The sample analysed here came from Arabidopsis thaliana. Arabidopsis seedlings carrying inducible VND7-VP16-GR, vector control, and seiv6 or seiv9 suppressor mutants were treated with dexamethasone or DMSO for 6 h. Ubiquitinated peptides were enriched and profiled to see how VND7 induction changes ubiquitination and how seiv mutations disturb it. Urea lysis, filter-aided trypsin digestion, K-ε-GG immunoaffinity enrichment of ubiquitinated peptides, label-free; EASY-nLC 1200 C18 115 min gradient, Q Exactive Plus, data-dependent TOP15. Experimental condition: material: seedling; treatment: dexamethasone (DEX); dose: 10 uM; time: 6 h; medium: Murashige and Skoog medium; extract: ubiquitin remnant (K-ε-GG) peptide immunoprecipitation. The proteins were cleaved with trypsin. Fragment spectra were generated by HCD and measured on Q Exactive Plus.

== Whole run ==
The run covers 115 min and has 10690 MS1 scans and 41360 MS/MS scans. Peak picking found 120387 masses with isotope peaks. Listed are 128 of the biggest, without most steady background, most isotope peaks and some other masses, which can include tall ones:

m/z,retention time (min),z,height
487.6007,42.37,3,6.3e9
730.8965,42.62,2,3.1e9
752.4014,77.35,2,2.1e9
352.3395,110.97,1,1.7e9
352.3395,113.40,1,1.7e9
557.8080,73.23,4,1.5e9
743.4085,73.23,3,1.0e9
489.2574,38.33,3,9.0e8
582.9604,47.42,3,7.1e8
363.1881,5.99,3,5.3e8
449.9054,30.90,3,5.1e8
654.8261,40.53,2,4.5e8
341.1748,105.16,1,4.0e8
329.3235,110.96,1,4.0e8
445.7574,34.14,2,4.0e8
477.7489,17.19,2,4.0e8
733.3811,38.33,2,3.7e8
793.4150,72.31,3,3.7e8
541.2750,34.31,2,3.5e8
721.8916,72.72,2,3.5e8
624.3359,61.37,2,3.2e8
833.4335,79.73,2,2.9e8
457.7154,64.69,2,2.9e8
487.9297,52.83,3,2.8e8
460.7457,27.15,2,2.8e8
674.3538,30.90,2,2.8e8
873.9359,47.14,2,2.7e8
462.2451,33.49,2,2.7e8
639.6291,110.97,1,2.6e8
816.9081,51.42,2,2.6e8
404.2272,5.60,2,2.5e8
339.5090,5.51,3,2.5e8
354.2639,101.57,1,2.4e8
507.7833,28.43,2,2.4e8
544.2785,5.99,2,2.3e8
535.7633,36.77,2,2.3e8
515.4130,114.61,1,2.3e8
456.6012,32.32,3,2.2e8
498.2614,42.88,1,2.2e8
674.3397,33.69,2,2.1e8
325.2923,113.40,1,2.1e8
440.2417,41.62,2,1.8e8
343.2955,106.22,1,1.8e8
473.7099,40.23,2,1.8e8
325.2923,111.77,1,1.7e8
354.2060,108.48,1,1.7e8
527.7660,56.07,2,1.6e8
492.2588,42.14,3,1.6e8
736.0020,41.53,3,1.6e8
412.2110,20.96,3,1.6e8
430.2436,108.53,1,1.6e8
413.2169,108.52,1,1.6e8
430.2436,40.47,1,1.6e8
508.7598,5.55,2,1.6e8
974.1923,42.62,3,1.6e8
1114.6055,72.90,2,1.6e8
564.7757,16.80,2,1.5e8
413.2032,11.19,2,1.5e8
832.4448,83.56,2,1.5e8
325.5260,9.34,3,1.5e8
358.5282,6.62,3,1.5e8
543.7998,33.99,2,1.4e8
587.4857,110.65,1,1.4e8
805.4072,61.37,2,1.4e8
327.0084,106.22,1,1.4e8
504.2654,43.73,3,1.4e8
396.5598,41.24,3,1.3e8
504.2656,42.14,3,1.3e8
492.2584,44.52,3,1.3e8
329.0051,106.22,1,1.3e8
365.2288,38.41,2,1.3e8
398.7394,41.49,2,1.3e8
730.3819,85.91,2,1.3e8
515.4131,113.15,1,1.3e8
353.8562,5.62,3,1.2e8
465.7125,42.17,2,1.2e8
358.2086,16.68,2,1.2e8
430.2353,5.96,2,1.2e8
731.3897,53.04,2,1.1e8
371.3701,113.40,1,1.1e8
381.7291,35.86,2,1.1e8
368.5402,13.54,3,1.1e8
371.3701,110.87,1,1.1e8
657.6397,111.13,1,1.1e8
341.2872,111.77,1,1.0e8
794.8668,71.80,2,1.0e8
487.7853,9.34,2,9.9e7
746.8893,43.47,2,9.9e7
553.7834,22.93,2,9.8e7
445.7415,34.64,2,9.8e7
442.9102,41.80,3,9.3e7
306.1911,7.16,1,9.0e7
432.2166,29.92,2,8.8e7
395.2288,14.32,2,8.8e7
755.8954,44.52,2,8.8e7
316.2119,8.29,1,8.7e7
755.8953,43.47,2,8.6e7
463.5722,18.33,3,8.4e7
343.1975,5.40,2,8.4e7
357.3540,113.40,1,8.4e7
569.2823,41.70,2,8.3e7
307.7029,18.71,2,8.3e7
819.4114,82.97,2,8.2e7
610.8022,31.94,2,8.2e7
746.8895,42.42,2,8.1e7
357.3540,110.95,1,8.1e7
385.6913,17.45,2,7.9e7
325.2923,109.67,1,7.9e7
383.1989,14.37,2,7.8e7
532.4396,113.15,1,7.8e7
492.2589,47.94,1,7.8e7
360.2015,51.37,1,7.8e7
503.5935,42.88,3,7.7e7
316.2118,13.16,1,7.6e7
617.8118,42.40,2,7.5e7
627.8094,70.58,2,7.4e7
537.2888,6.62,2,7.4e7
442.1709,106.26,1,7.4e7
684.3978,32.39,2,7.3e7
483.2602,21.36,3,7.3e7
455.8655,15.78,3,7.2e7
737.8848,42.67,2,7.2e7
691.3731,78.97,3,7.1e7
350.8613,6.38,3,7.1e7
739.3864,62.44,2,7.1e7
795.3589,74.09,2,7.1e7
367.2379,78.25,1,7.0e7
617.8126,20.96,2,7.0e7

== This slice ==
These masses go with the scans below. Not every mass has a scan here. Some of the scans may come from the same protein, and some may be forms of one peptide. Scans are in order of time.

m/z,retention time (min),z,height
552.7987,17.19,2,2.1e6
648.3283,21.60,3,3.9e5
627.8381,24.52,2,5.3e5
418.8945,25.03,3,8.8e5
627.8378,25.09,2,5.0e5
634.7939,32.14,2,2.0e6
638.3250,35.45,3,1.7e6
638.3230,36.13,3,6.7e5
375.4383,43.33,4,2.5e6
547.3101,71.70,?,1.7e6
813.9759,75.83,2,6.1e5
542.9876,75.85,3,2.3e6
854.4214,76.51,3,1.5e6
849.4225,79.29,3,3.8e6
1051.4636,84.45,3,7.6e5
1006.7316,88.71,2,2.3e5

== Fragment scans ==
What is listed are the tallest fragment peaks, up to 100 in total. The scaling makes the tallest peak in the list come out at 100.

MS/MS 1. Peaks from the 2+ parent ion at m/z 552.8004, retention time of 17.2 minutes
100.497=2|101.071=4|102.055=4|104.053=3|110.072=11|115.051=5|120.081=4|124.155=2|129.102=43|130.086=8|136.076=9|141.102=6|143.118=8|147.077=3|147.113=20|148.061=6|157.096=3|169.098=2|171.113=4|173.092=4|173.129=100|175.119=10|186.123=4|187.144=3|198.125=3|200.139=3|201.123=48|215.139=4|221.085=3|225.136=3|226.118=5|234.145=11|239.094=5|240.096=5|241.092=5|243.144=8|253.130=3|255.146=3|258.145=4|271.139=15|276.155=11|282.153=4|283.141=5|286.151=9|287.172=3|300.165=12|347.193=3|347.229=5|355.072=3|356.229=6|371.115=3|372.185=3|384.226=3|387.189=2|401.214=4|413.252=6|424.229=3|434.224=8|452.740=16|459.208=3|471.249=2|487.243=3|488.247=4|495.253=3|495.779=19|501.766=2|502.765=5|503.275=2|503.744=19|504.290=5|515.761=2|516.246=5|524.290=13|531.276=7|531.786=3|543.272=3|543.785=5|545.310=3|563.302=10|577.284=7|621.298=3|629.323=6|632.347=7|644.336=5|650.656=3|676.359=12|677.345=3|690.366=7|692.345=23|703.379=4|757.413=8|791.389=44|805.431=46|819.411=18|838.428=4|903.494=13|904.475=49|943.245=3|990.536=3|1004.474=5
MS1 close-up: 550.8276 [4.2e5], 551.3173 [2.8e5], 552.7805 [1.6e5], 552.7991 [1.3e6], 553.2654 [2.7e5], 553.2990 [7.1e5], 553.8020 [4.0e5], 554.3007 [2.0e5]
Leading candidate: GK(gg)IESELSK
How sure: 0.99
Peak assignments:
102.055 → imm E
129.102 → y1-H2O
130.086 → y1-NH3
147.113 → y1
234.145 → y2
282.153 → y5 2+
283.141 → b2-NH3
300.165 → b2
347.229 → y3
413.252 → b3
524.290 → y8 2+
543.785 → parent-H2O 2+
563.302 → y5
629.323 → b5
692.345 → y6
805.431 → y7

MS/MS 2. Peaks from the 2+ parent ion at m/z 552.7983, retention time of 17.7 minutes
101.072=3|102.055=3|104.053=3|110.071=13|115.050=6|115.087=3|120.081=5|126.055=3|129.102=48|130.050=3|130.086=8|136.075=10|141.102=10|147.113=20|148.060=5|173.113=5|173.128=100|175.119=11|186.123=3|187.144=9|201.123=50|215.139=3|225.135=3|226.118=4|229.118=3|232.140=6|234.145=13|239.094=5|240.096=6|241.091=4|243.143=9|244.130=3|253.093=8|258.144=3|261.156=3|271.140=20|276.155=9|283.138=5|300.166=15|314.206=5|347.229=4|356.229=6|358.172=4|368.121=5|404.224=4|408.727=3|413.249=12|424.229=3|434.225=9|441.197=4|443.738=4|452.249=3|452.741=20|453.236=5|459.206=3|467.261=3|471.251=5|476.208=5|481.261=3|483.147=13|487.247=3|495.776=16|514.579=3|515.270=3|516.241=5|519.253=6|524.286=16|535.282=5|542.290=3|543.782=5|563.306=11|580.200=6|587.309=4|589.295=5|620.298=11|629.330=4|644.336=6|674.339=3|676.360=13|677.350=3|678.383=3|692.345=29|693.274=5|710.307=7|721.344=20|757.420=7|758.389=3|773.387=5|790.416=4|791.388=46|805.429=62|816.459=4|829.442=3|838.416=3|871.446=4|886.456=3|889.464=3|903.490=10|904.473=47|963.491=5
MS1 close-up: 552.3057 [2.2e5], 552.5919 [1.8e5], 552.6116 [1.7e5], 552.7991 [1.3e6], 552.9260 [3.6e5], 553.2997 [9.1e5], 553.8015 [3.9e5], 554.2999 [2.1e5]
Same precursor as scan 1. Recurring here: that scan's b5, y1, y2, y3, y5, y6, y7 and y8 2+.
Leading candidate: GK(gg)IESELSK
How sure: 0.99
Peak assignments:
102.055 → imm E
129.102 → y1-H2O
130.086 → y1-NH3
147.113 → y1
234.145 → y2
283.138 → b2-NH3
300.166 → b2
347.229 → y3
413.249 → b3
459.206 → IESE internal
524.286 → y8 2+
542.290 → b4
563.306 → y5
629.330 → b5
674.339 → y6-H2O
692.345 → y6
805.429 → y7
871.446 → b7

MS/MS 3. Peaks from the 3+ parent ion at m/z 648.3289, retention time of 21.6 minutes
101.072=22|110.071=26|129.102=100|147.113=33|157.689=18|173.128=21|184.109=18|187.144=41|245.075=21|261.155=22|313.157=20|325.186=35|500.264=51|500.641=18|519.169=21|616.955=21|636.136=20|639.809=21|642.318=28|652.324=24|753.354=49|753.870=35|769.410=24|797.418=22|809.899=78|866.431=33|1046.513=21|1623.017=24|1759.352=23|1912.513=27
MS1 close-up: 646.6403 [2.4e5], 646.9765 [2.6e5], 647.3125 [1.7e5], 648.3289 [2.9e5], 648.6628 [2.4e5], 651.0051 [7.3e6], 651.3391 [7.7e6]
Leading candidate: NPLLSDEKPK(gg)STEENK
How sure: 0.85
Peak assignments:
129.102 → y1-H2O
147.113 → y1
184.109 → a2
261.155 → y2
325.186 → b3
642.318 → parent-H2O 3+
652.324 → y10 2+
753.354 → y12 2+
809.899 → y13 2+
866.431 → y14 2+
1046.513 → y8

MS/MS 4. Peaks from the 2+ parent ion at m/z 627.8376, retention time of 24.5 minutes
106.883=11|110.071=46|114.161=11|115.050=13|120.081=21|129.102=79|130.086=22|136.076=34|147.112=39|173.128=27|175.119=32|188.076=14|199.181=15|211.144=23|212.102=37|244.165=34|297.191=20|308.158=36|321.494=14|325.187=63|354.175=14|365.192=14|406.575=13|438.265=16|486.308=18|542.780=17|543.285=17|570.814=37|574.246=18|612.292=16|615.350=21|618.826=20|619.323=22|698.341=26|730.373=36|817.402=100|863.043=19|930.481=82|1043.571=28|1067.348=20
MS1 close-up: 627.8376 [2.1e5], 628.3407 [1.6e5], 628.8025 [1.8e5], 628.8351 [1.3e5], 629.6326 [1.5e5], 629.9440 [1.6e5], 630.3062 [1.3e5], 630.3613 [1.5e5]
Leading candidate: NPLLSDEK(gg)PK
How sure: 0.99
Peak assignments:
129.102 → y1-H2O
130.086 → y1-NH3
147.112 → y1
211.144 → PL internal
212.102 → b2
244.165 → y2
297.191 → a3
308.158 → b3-NH3
325.187 → b3
438.265 → b4
486.308 → y3
570.814 → y9 2+
574.246 → SDEK(gg) internal
615.350 → y4
618.826 → parent-H2O 2+
619.323 → parent-NH3 2+
730.373 → y5
817.402 → y6
930.481 → y7
1043.571 → y8

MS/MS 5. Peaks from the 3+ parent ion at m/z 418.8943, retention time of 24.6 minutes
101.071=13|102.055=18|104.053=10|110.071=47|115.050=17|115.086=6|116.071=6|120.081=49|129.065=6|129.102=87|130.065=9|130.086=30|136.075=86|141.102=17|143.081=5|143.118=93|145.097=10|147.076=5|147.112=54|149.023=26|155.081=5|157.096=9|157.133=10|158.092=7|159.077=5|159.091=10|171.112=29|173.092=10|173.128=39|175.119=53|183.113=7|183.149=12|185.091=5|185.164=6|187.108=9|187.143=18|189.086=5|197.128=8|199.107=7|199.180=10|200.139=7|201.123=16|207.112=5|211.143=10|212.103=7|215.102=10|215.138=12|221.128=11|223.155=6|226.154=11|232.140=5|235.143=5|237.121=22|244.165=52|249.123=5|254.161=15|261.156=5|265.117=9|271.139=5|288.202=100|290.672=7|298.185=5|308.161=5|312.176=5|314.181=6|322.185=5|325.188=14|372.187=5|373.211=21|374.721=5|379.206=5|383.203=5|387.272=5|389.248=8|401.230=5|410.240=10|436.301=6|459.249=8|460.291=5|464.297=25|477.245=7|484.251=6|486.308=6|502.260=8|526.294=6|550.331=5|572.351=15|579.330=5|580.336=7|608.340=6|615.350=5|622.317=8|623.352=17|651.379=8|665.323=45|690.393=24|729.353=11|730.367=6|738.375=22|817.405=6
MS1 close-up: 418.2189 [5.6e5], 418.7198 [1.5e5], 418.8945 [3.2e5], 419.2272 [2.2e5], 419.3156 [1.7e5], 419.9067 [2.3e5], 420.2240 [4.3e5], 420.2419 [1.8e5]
Same neutral mass as scan 4, at another charge and at about the same time. Shared peaks include that scan's b2, b3, y1, y2, y3, y4, y5 and y6.
Leading candidate: NPLLSDEK(gg)PK
How sure: 0.90
Peak assignments:
102.055 → imm E
129.102 → y1-H2O
130.086 → y1-NH3
147.112 → y1
212.103 → b2
226.154 → y2-H2O
235.143 → y3-NH3 2+
244.165 → y2
308.161 → b3-NH3
325.188 → b3
486.308 → y3
615.350 → y4
622.317 → b6-H2O
730.367 → y5
817.405 → y6

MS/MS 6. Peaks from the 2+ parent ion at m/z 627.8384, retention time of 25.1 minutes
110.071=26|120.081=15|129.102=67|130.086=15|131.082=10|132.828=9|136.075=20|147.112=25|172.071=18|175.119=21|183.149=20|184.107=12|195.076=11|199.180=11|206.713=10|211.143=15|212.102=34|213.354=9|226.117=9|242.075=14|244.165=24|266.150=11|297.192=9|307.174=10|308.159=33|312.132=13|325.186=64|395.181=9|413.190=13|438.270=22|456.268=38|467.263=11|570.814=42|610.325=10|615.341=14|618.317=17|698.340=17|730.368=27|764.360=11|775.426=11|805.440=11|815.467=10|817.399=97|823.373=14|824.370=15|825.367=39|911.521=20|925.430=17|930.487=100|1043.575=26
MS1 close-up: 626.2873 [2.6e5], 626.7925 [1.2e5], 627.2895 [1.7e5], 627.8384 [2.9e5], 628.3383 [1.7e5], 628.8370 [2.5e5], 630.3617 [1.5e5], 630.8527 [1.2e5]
The same neutral mass as scan 5, in a different charge state and at about the same time. Recurring here: scan 5's b2, b3, y1, y2, y4, y5 and y6.
Leading candidate: NPLLSDEK(gg)PK
How sure: 0.99
Peak assignments:
129.102 → y1-H2O
130.086 → y1-NH3
147.112 → y1
183.149 → PL-CO internal
184.107 → a2
195.076 → b2-NH3
211.143 → PL internal
212.102 → b2
244.165 → y2
297.192 → a3
307.174 → b3-H2O
308.159 → b3-NH3
325.186 → b3
438.270 → b4
570.814 → y9 2+
615.341 → y4
730.368 → y5
817.399 → y6
930.487 → y7
1043.575 → y8

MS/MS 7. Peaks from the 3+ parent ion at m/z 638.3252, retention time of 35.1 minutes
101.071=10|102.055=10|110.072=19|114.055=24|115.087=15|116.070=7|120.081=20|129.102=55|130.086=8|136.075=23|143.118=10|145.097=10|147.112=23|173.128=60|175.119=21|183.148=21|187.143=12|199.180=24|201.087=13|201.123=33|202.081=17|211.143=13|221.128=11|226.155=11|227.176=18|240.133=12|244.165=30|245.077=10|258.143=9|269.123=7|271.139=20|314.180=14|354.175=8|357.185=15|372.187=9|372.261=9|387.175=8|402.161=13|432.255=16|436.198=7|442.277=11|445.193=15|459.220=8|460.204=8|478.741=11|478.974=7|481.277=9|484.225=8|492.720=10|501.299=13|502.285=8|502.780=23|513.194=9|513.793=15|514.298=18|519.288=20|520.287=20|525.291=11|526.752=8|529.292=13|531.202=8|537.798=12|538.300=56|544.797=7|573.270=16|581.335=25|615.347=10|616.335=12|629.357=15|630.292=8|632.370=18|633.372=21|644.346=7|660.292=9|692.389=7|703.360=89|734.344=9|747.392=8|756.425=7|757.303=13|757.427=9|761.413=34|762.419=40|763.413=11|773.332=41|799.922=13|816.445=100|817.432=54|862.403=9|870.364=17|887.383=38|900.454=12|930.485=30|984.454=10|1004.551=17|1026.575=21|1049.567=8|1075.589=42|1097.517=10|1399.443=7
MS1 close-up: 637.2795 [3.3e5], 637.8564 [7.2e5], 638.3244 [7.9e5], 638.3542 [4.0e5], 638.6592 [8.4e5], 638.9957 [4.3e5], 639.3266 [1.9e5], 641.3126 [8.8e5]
Leading candidate: (ac)-ASNSEK(gg)NPLLSDEKPK
How sure: 0.99
Peak assignments:
102.055 → imm E
114.055 → b1
129.102 → y1-H2O
130.086 → y1-NH3
147.112 → y1
201.087 → b2
226.155 → y2-H2O
244.165 → y2
372.261 → y3
387.175 → b6 2+
402.161 → b4
445.193 → LSDE internal
459.220 → SEK(gg) internal
460.204 → SDEK internal
492.720 → b8 2+
501.299 → y4
513.194 → b5-H2O
513.793 → y9 2+
514.298 → y9 2+ 13C
531.202 → b5
616.335 → y5
703.360 → y6
747.392 → y12-H2O 2+
773.332 → b6
799.922 → y13 2+
816.445 → y7
870.364 → b7-NH3
887.383 → b7
900.454 → y15 2+
984.454 → b8
1026.575 → y9
1097.517 → b9

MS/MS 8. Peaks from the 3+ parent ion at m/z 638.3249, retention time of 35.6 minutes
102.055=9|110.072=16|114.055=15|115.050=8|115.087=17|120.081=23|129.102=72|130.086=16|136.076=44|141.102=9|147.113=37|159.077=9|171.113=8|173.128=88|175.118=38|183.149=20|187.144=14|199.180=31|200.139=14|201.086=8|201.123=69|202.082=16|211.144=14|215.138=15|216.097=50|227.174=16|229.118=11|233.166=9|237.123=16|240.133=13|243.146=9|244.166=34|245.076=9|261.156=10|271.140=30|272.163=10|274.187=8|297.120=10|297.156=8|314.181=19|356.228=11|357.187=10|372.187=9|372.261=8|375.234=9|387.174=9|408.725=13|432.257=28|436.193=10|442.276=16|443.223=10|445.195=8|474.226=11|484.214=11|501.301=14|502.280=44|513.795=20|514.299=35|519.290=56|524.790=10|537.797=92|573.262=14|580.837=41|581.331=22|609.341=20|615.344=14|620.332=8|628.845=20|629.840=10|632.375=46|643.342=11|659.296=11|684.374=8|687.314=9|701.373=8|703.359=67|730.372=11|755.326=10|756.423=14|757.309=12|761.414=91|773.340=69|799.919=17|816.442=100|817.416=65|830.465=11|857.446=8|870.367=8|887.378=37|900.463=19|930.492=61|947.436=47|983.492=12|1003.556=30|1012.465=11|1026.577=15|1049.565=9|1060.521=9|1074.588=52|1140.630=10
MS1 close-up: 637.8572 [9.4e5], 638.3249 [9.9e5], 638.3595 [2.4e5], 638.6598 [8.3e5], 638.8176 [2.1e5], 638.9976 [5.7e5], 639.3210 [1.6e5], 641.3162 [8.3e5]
Same precursor as scan 7. The peaks in common include scan 7's y3, y4, y6, y7, y9, y9 2+, y13 2+ and y15 2+.
Leading candidate: (ac)-ASNSEK(gg)NPLLSDEKPK
How sure: 0.98
Peak assignments:
102.055 → imm E
114.055 → b1
129.102 → y1-H2O
130.086 → y1-NH3
147.113 → y1
201.086 → b2
244.166 → y2
297.120 → b3-H2O
372.261 → y3
387.174 → b6 2+
408.725 → y7 2+
484.214 → b8-NH3 2+
501.301 → y4
513.795 → y9 2+
573.262 → NSEK(gg) internal
703.359 → y6
755.326 → b6-H2O
773.340 → b6
799.919 → y13 2+
816.442 → y7
870.367 → b7-NH3
887.378 → b7
900.463 → y15 2+
1026.577 → y9
1140.630 → y10

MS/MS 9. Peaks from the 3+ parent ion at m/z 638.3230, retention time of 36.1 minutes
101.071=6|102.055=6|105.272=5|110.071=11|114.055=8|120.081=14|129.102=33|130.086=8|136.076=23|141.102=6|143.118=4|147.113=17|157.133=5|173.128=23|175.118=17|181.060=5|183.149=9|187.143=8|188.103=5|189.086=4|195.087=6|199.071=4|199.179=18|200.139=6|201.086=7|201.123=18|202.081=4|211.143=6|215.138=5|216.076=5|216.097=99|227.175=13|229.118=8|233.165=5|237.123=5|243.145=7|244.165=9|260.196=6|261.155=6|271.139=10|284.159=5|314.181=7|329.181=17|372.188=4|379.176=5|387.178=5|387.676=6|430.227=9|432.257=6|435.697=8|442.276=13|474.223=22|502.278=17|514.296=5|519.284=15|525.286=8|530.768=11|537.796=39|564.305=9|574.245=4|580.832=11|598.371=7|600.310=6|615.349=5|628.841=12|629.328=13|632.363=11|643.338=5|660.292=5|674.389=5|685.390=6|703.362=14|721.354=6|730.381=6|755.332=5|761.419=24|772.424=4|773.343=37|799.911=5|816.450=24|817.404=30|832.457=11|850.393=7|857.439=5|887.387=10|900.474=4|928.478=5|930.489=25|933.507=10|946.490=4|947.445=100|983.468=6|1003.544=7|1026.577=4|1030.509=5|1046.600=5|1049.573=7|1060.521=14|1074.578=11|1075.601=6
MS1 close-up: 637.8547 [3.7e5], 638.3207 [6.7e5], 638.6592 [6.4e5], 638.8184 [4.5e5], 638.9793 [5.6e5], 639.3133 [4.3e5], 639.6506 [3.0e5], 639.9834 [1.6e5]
The same precursor as scan 8. A modification may sit on another residue here, which would move the fragments between the two sites. Recurring here: that scan's b1, b2, y1, y2, y13 2+ and y15 2+.
Leading candidate: (ac)-ASNSEKNPLLSDEK(gg)PK
How sure: 0.99
Peak assignments:
102.055 → imm E
114.055 → b1
129.102 → y1-H2O
130.086 → y1-NH3
147.113 → y1
201.086 → b2
244.165 → y2
387.178 → b7 2+
435.697 → b8 2+
615.349 → y4
730.381 → y5
755.332 → b7-H2O
773.343 → b7
799.911 → y13 2+
817.404 → y6
900.474 → y15 2+
930.489 → y7
983.468 → b9

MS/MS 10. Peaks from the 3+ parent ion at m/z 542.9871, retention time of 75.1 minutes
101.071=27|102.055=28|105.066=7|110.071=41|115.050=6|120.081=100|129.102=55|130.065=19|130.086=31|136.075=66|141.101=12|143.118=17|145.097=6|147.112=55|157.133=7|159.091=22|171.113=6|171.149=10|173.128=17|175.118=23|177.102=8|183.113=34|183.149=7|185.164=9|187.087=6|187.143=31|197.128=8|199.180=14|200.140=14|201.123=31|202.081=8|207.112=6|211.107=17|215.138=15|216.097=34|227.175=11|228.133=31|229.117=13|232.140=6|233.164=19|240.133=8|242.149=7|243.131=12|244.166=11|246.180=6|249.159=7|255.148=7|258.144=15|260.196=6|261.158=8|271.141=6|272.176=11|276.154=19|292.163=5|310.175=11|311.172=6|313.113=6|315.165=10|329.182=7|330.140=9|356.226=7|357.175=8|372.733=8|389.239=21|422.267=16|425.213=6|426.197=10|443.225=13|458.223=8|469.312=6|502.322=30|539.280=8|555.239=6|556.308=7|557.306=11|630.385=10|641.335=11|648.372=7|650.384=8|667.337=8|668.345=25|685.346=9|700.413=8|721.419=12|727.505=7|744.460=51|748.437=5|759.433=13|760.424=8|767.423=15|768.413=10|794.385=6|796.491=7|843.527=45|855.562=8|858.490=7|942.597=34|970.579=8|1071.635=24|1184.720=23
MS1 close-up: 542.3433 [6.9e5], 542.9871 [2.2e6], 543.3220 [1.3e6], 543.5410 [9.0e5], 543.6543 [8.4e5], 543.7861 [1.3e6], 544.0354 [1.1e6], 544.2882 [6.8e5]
Leading candidate: LNSQLEVVK(gg)LLEK
How sure: 0.99
Peak assignments:
101.071 → imm Q
102.055 → imm E
129.102 → y1-H2O
130.086 → y1-NH3
147.112 → y1
200.140 → a2
211.107 → b2-NH3
228.133 → b2
258.144 → y2-H2O
276.154 → y2
311.172 → SQL-H2O internal
315.165 → b3
329.182 → SQL internal
330.140 → NSQ internal
372.733 → y5 2+
389.239 → y3
422.267 → y6 2+
425.213 → b4-H2O
426.197 → b4-NH3
443.225 → b4
458.223 → SQLE internal
469.312 → K(gg)LL internal
502.322 → y4
539.280 → b5-NH3
556.308 → b5
667.337 → b6-H2O
685.346 → b6
700.413 → y11 2+
744.460 → y5
843.527 → y6
942.597 → y7
1071.635 → y8
1184.720 → y9

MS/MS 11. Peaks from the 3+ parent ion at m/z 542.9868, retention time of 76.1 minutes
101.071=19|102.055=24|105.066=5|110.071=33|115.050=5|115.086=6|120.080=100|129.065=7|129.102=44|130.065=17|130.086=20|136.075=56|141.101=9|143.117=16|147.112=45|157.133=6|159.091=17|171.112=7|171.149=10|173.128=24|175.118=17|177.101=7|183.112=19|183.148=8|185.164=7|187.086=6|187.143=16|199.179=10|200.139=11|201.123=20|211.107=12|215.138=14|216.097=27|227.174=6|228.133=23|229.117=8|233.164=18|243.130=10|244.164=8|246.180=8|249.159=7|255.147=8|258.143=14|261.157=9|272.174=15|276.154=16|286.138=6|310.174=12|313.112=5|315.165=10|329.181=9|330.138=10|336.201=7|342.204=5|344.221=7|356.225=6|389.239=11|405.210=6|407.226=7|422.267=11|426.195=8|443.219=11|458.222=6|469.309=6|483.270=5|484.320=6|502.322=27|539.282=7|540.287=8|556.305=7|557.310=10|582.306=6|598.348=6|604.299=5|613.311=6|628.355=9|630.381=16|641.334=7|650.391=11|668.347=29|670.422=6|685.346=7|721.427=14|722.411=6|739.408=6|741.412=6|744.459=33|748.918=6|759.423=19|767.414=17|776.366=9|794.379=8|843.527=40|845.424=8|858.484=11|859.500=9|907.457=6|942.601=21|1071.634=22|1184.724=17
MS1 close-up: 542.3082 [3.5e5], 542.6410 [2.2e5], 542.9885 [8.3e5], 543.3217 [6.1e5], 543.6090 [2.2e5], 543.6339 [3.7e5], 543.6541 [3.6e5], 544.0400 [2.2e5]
Same precursor as scan 10. The peaks in common include scan 10's y3, y4, y5, y6, y6 2+, y7, y8 and y9.
Leading candidate: LNSQLEVVK(gg)LLEK
How sure: 0.99
Peak assignments:
101.071 → imm Q
102.055 → imm E
129.102 → y1-H2O
130.086 → y1-NH3
147.112 → y1
200.139 → a2
211.107 → b2-NH3
228.133 → b2
258.143 → y2-H2O
276.154 → y2
315.165 → b3
329.181 → SQL internal
330.138 → NSQ internal
342.204 → LEV internal
389.239 → y3
422.267 → y6 2+
426.195 → b4-NH3
443.219 → b4
458.222 → SQLE internal
469.309 → K(gg)LL internal
502.322 → y4
539.282 → b5-NH3
556.305 → b5
685.346 → b6
744.459 → y5
748.918 → y12-NH3 2+
843.527 → y6
942.601 → y7
1071.634 → y8
1184.724 → y9

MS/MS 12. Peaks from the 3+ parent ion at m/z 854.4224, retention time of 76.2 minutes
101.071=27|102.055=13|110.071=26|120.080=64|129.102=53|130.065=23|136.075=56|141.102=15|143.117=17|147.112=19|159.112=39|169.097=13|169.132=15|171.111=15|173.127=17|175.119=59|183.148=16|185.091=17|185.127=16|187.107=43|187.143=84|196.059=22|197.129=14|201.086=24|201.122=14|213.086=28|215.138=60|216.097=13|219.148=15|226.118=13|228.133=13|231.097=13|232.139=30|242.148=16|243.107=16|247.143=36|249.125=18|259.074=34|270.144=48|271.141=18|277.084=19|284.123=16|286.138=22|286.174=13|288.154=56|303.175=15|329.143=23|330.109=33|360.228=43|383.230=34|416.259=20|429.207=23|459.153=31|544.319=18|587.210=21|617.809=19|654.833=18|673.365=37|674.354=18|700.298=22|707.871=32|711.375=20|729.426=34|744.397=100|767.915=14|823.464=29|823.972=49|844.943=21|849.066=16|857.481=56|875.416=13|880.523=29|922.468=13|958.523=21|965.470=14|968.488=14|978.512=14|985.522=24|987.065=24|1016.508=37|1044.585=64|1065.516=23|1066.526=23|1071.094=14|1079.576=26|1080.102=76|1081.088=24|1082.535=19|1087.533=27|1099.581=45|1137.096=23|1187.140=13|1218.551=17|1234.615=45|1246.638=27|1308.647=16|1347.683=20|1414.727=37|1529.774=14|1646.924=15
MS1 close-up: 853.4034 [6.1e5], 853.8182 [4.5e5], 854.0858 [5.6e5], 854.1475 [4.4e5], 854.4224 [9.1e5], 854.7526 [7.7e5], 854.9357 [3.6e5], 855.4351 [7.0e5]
Leading candidate: EM(ox)AEQIAK(gg)DPAFNQLAEQLQR via the M+1 peak
How sure: 0.99
Peak assignments:
101.071 → imm Q
102.055 → a1
120.080 → imm F
175.119 → y1
213.086 → b2-CH4SO
259.074 → b2-H2O
277.084 → b2
284.123 → b3-CH4SO
303.175 → y2
329.143 → AEQ internal
330.109 → b3-H2O
416.259 → y3
429.207 → AK(gg)D internal
459.153 → b4-H2O
544.319 → y4
587.210 → b5-H2O
673.365 → y5
700.298 → b6-H2O
707.871 → y12 2+
744.397 → y6
857.481 → y7
978.512 → y16 2+
1099.581 → y9
1246.638 → y10
1414.727 → y12
1529.774 → y13

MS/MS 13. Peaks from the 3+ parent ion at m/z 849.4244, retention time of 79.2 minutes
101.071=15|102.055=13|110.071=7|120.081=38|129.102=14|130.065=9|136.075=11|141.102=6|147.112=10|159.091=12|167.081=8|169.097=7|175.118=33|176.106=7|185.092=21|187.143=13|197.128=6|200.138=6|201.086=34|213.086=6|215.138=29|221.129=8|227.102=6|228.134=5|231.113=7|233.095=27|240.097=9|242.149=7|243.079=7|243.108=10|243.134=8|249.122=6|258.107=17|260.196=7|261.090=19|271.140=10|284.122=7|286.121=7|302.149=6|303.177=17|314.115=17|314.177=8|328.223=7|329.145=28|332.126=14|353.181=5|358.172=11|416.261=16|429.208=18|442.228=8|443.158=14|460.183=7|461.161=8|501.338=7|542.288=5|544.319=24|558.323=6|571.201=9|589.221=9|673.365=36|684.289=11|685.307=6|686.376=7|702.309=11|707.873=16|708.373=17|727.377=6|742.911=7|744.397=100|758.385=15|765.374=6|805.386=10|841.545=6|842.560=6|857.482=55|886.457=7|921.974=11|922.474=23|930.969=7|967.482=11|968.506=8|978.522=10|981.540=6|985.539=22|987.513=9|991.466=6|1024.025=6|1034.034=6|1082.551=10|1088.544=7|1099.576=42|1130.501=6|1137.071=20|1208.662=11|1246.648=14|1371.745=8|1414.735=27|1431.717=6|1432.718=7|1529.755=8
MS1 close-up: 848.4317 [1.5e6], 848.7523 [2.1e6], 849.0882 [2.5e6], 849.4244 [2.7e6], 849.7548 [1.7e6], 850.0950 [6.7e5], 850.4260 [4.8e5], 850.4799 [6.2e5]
Leading candidate: EMAEQIAK(gg)DPAFNQLAEQLQR via the M+2 peak
How sure: 0.99
Peak assignments:
101.071 → imm Q
102.055 → a1
120.081 → imm F
141.102 → PA-CO internal
169.097 → PA internal
175.118 → y1
185.092 → DP-CO internal
201.086 → AE internal
213.086 → DP internal
233.095 → a2
240.097 → EQ-H2O internal
242.149 → QI internal
243.079 → b2-H2O
243.108 → NQ internal
258.107 → EQ internal
261.090 → b2
284.122 → DPA internal
303.177 → y2
314.115 → b3-H2O
329.145 → AEQ internal
332.126 → b3
358.172 → K(gg)D internal
416.261 → y3
429.208 → AK(gg)D internal
442.228 → AEQI internal
443.158 → b4-H2O
460.183 → MAEQ internal
542.288 → IAK(gg)D internal
544.319 → y4
589.221 → b5
673.365 → y5
702.309 → b6
707.873 → y12 2+
708.373 → y12 2+ 13C
727.377 → y6-NH3
744.397 → y6
857.482 → y7
886.457 → y14 2+
921.974 → y15 2+
922.474 → y15 2+ 13C
968.506 → y8-NH3
978.522 → y16 2+
985.539 → y8
1034.034 → y17-NH3 2+
1082.551 → y9-NH3
1099.576 → y9
1130.501 → b9
1246.648 → y10
1414.735 → y12
1529.755 → y13

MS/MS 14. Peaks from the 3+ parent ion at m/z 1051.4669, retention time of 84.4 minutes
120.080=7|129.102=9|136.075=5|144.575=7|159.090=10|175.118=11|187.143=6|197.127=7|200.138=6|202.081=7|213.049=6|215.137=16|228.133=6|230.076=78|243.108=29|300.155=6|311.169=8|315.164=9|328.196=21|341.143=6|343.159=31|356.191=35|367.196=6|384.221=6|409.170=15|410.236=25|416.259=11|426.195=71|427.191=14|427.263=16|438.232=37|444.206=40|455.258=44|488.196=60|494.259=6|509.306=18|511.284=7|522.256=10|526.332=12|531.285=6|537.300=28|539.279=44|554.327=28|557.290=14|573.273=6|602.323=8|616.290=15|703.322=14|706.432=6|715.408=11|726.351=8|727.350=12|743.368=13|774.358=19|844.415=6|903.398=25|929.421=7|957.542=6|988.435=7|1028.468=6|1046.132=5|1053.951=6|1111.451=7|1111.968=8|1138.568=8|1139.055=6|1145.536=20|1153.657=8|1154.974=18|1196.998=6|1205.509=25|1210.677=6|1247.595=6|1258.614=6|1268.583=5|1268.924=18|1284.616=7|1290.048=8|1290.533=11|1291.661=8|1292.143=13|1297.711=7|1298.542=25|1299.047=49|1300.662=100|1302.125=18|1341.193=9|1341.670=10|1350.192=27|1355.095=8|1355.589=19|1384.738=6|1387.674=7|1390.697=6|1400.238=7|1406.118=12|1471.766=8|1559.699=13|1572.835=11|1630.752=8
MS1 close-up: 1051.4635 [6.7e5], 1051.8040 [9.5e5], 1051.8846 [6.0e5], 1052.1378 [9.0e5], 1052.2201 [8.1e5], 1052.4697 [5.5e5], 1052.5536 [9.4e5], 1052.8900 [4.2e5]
Leading candidate: DNLTLWTSDMTDEAGDEIK(gg)EASKPDGAE
How sure: 0.99
Peak assignments:
159.090 → imm W
187.143 → LT-CO internal
197.127 → LT-H2O internal
200.138 → NL-CO internal
202.081 → a2
213.049 → b2-NH3
215.137 → LT internal
228.133 → NL internal
230.076 → b2
315.164 → a3
341.143 → PDGA internal
343.159 → b3
384.221 → ASKP internal
426.195 → b4-H2O
444.206 → b4
488.196 → y5
539.279 → b5-H2O
557.290 → b5
573.273 → y10 2+
616.290 → y6
703.322 → y7
743.368 → b6
774.358 → y8
844.415 → b7
903.398 → y9
988.435 → y18 2+
1028.468 → b9-H2O
1053.951 → y19 2+
1145.536 → y10
1154.974 → y21 2+
1196.998 → y22-NH3 2+
1205.509 → y22 2+
1258.614 → y11
1298.542 → y23 2+
1299.047 → y23 2+ 13C
1355.095 → y24 2+
1355.589 → y24 2+ 13C
1387.674 → y12
1559.699 → y14
1630.752 → y15

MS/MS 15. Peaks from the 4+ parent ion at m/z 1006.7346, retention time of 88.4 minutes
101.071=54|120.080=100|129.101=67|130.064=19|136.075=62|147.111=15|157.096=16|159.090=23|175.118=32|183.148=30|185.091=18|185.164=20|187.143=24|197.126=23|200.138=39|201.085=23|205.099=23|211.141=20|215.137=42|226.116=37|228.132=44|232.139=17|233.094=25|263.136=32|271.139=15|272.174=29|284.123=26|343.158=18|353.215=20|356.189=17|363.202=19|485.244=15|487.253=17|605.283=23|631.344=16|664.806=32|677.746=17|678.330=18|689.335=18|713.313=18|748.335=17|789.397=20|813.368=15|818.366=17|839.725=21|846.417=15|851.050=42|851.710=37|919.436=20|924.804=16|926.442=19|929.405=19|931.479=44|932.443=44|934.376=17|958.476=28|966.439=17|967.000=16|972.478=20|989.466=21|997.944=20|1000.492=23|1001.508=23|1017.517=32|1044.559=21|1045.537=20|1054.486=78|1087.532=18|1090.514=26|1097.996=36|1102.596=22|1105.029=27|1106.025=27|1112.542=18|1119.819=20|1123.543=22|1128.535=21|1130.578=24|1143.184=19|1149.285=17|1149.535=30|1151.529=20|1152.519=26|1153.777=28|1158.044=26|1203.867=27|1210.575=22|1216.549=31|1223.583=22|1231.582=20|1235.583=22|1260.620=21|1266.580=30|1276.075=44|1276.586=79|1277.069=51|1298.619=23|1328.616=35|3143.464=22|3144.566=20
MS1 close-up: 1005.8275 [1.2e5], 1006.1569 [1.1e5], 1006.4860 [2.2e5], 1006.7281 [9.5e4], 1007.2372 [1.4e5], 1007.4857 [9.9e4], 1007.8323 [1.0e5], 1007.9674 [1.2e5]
Leading candidate: TMAEK(gg)LGTALVQDPQMSPFLDAFSNPETAEHFTER via the M+1 peak
How sure: 0.90
Peak assignments:
101.071 → imm Q
120.080 → imm F
175.118 → y1
205.099 → a2
233.094 → b2
343.158 → VQD internal
689.335 → y5
818.366 → y6
851.050 → y22 3+
958.476 → b17 2+
1054.486 → y18 2+
1097.996 → y19 2+
1128.535 → b20-NH3 2+
1130.578 → b10
1216.549 → y10
1276.075 → y22 2+
1276.586 → y22 2+ 13C

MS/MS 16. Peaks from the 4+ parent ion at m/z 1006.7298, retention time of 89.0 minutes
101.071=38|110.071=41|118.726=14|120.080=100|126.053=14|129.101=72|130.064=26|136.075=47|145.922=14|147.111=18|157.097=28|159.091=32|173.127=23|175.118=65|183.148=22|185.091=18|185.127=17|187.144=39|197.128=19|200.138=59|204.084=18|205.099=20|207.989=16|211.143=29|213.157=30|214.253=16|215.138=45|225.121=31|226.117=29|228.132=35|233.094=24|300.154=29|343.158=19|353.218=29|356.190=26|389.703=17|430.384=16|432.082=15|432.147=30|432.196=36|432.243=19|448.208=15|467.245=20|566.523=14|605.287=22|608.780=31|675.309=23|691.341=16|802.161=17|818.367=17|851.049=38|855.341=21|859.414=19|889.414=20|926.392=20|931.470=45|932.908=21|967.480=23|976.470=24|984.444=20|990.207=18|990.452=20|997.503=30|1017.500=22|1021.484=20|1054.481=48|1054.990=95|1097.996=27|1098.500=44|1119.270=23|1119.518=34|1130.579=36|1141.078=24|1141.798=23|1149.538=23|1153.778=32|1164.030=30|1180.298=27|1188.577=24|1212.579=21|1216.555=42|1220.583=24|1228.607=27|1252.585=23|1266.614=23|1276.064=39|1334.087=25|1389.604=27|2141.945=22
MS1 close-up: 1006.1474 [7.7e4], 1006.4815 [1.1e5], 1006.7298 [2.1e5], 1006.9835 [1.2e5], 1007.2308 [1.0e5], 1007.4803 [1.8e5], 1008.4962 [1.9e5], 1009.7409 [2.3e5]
Leading candidate: TMAEK(gg)LGTALVQDPQMSPFLDAFSNPETAEHFTER via the M+1 peak
How sure: 0.85
Peak assignments:
101.071 → imm Q
110.071 → imm H
120.080 → imm F
175.118 → y1
205.099 → a2
233.094 → b2
300.154 → LDA internal
343.158 → VQD internal
608.780 → y10 2+
675.309 → b5
691.341 → PFLDAF internal
818.367 → y6
851.049 → y22 3+
889.414 → y7
990.452 → y8
1017.500 → b9
1054.481 → y18 2+
1054.990 → y18 2+ 13C
1097.996 → y19 2+
1098.500 → y19 2+ 13C
1130.579 → b10
1216.555 → y10
1276.064 → y22 2+

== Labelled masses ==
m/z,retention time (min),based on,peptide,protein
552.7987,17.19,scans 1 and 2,GK(gg)IESELSK,GRF3
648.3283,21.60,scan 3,NPLLSDEKPK(gg)STEENK,AKR2A
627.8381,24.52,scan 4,NPLLSDEK(gg)PK,AKR2A
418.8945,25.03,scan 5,NPLLSDEK(gg)PK,AKR2A
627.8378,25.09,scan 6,NPLLSDEK(gg)PK,AKR2A
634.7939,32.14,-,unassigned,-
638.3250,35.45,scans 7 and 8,(ac)-ASNSEK(gg)NPLLSDEKPK,AKR2A
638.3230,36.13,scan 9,(ac)-ASNSEKNPLLSDEK(gg)PK,AKR2A
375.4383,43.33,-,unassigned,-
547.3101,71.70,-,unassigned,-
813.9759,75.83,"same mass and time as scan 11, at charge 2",LNSQLEVVK(gg)LLEK,AKR2A
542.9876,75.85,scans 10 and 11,LNSQLEVVK(gg)LLEK,AKR2A
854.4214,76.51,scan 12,EM(ox)AEQIAK(gg)DPAFNQLAEQLQR via the M+1 peak,AKR2A
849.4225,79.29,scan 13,EMAEQIAK(gg)DPAFNQLAEQLQR via the M+2 peak,AKR2A
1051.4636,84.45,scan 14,DNLTLWTSDMTDEAGDEIK(gg)EASKPDGAE,GRF3
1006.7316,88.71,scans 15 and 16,TMAEK(gg)LGTALVQDPQMSPFLDAFSNPETAEHFTER via the M+1 peak,AKR2A

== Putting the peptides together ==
- Scans 1, 2 and 14: 2 peptides of 14-3-3-like protein GF14 psi (GRF3, P42644). These scans cover residues 89-97 and 228-255 of its 255 residues.
- Scans 3, 4, 5, 6, 7, 8, 9, 10, 11, 12, 13, 15 and 16: 6 peptides of Ankyrin repeat domain-containing protein 2A (AKR2A, Q9SAR5). These scans cover residues 2-23, 63-83, 117-151 and 326-338 of its 342 residues.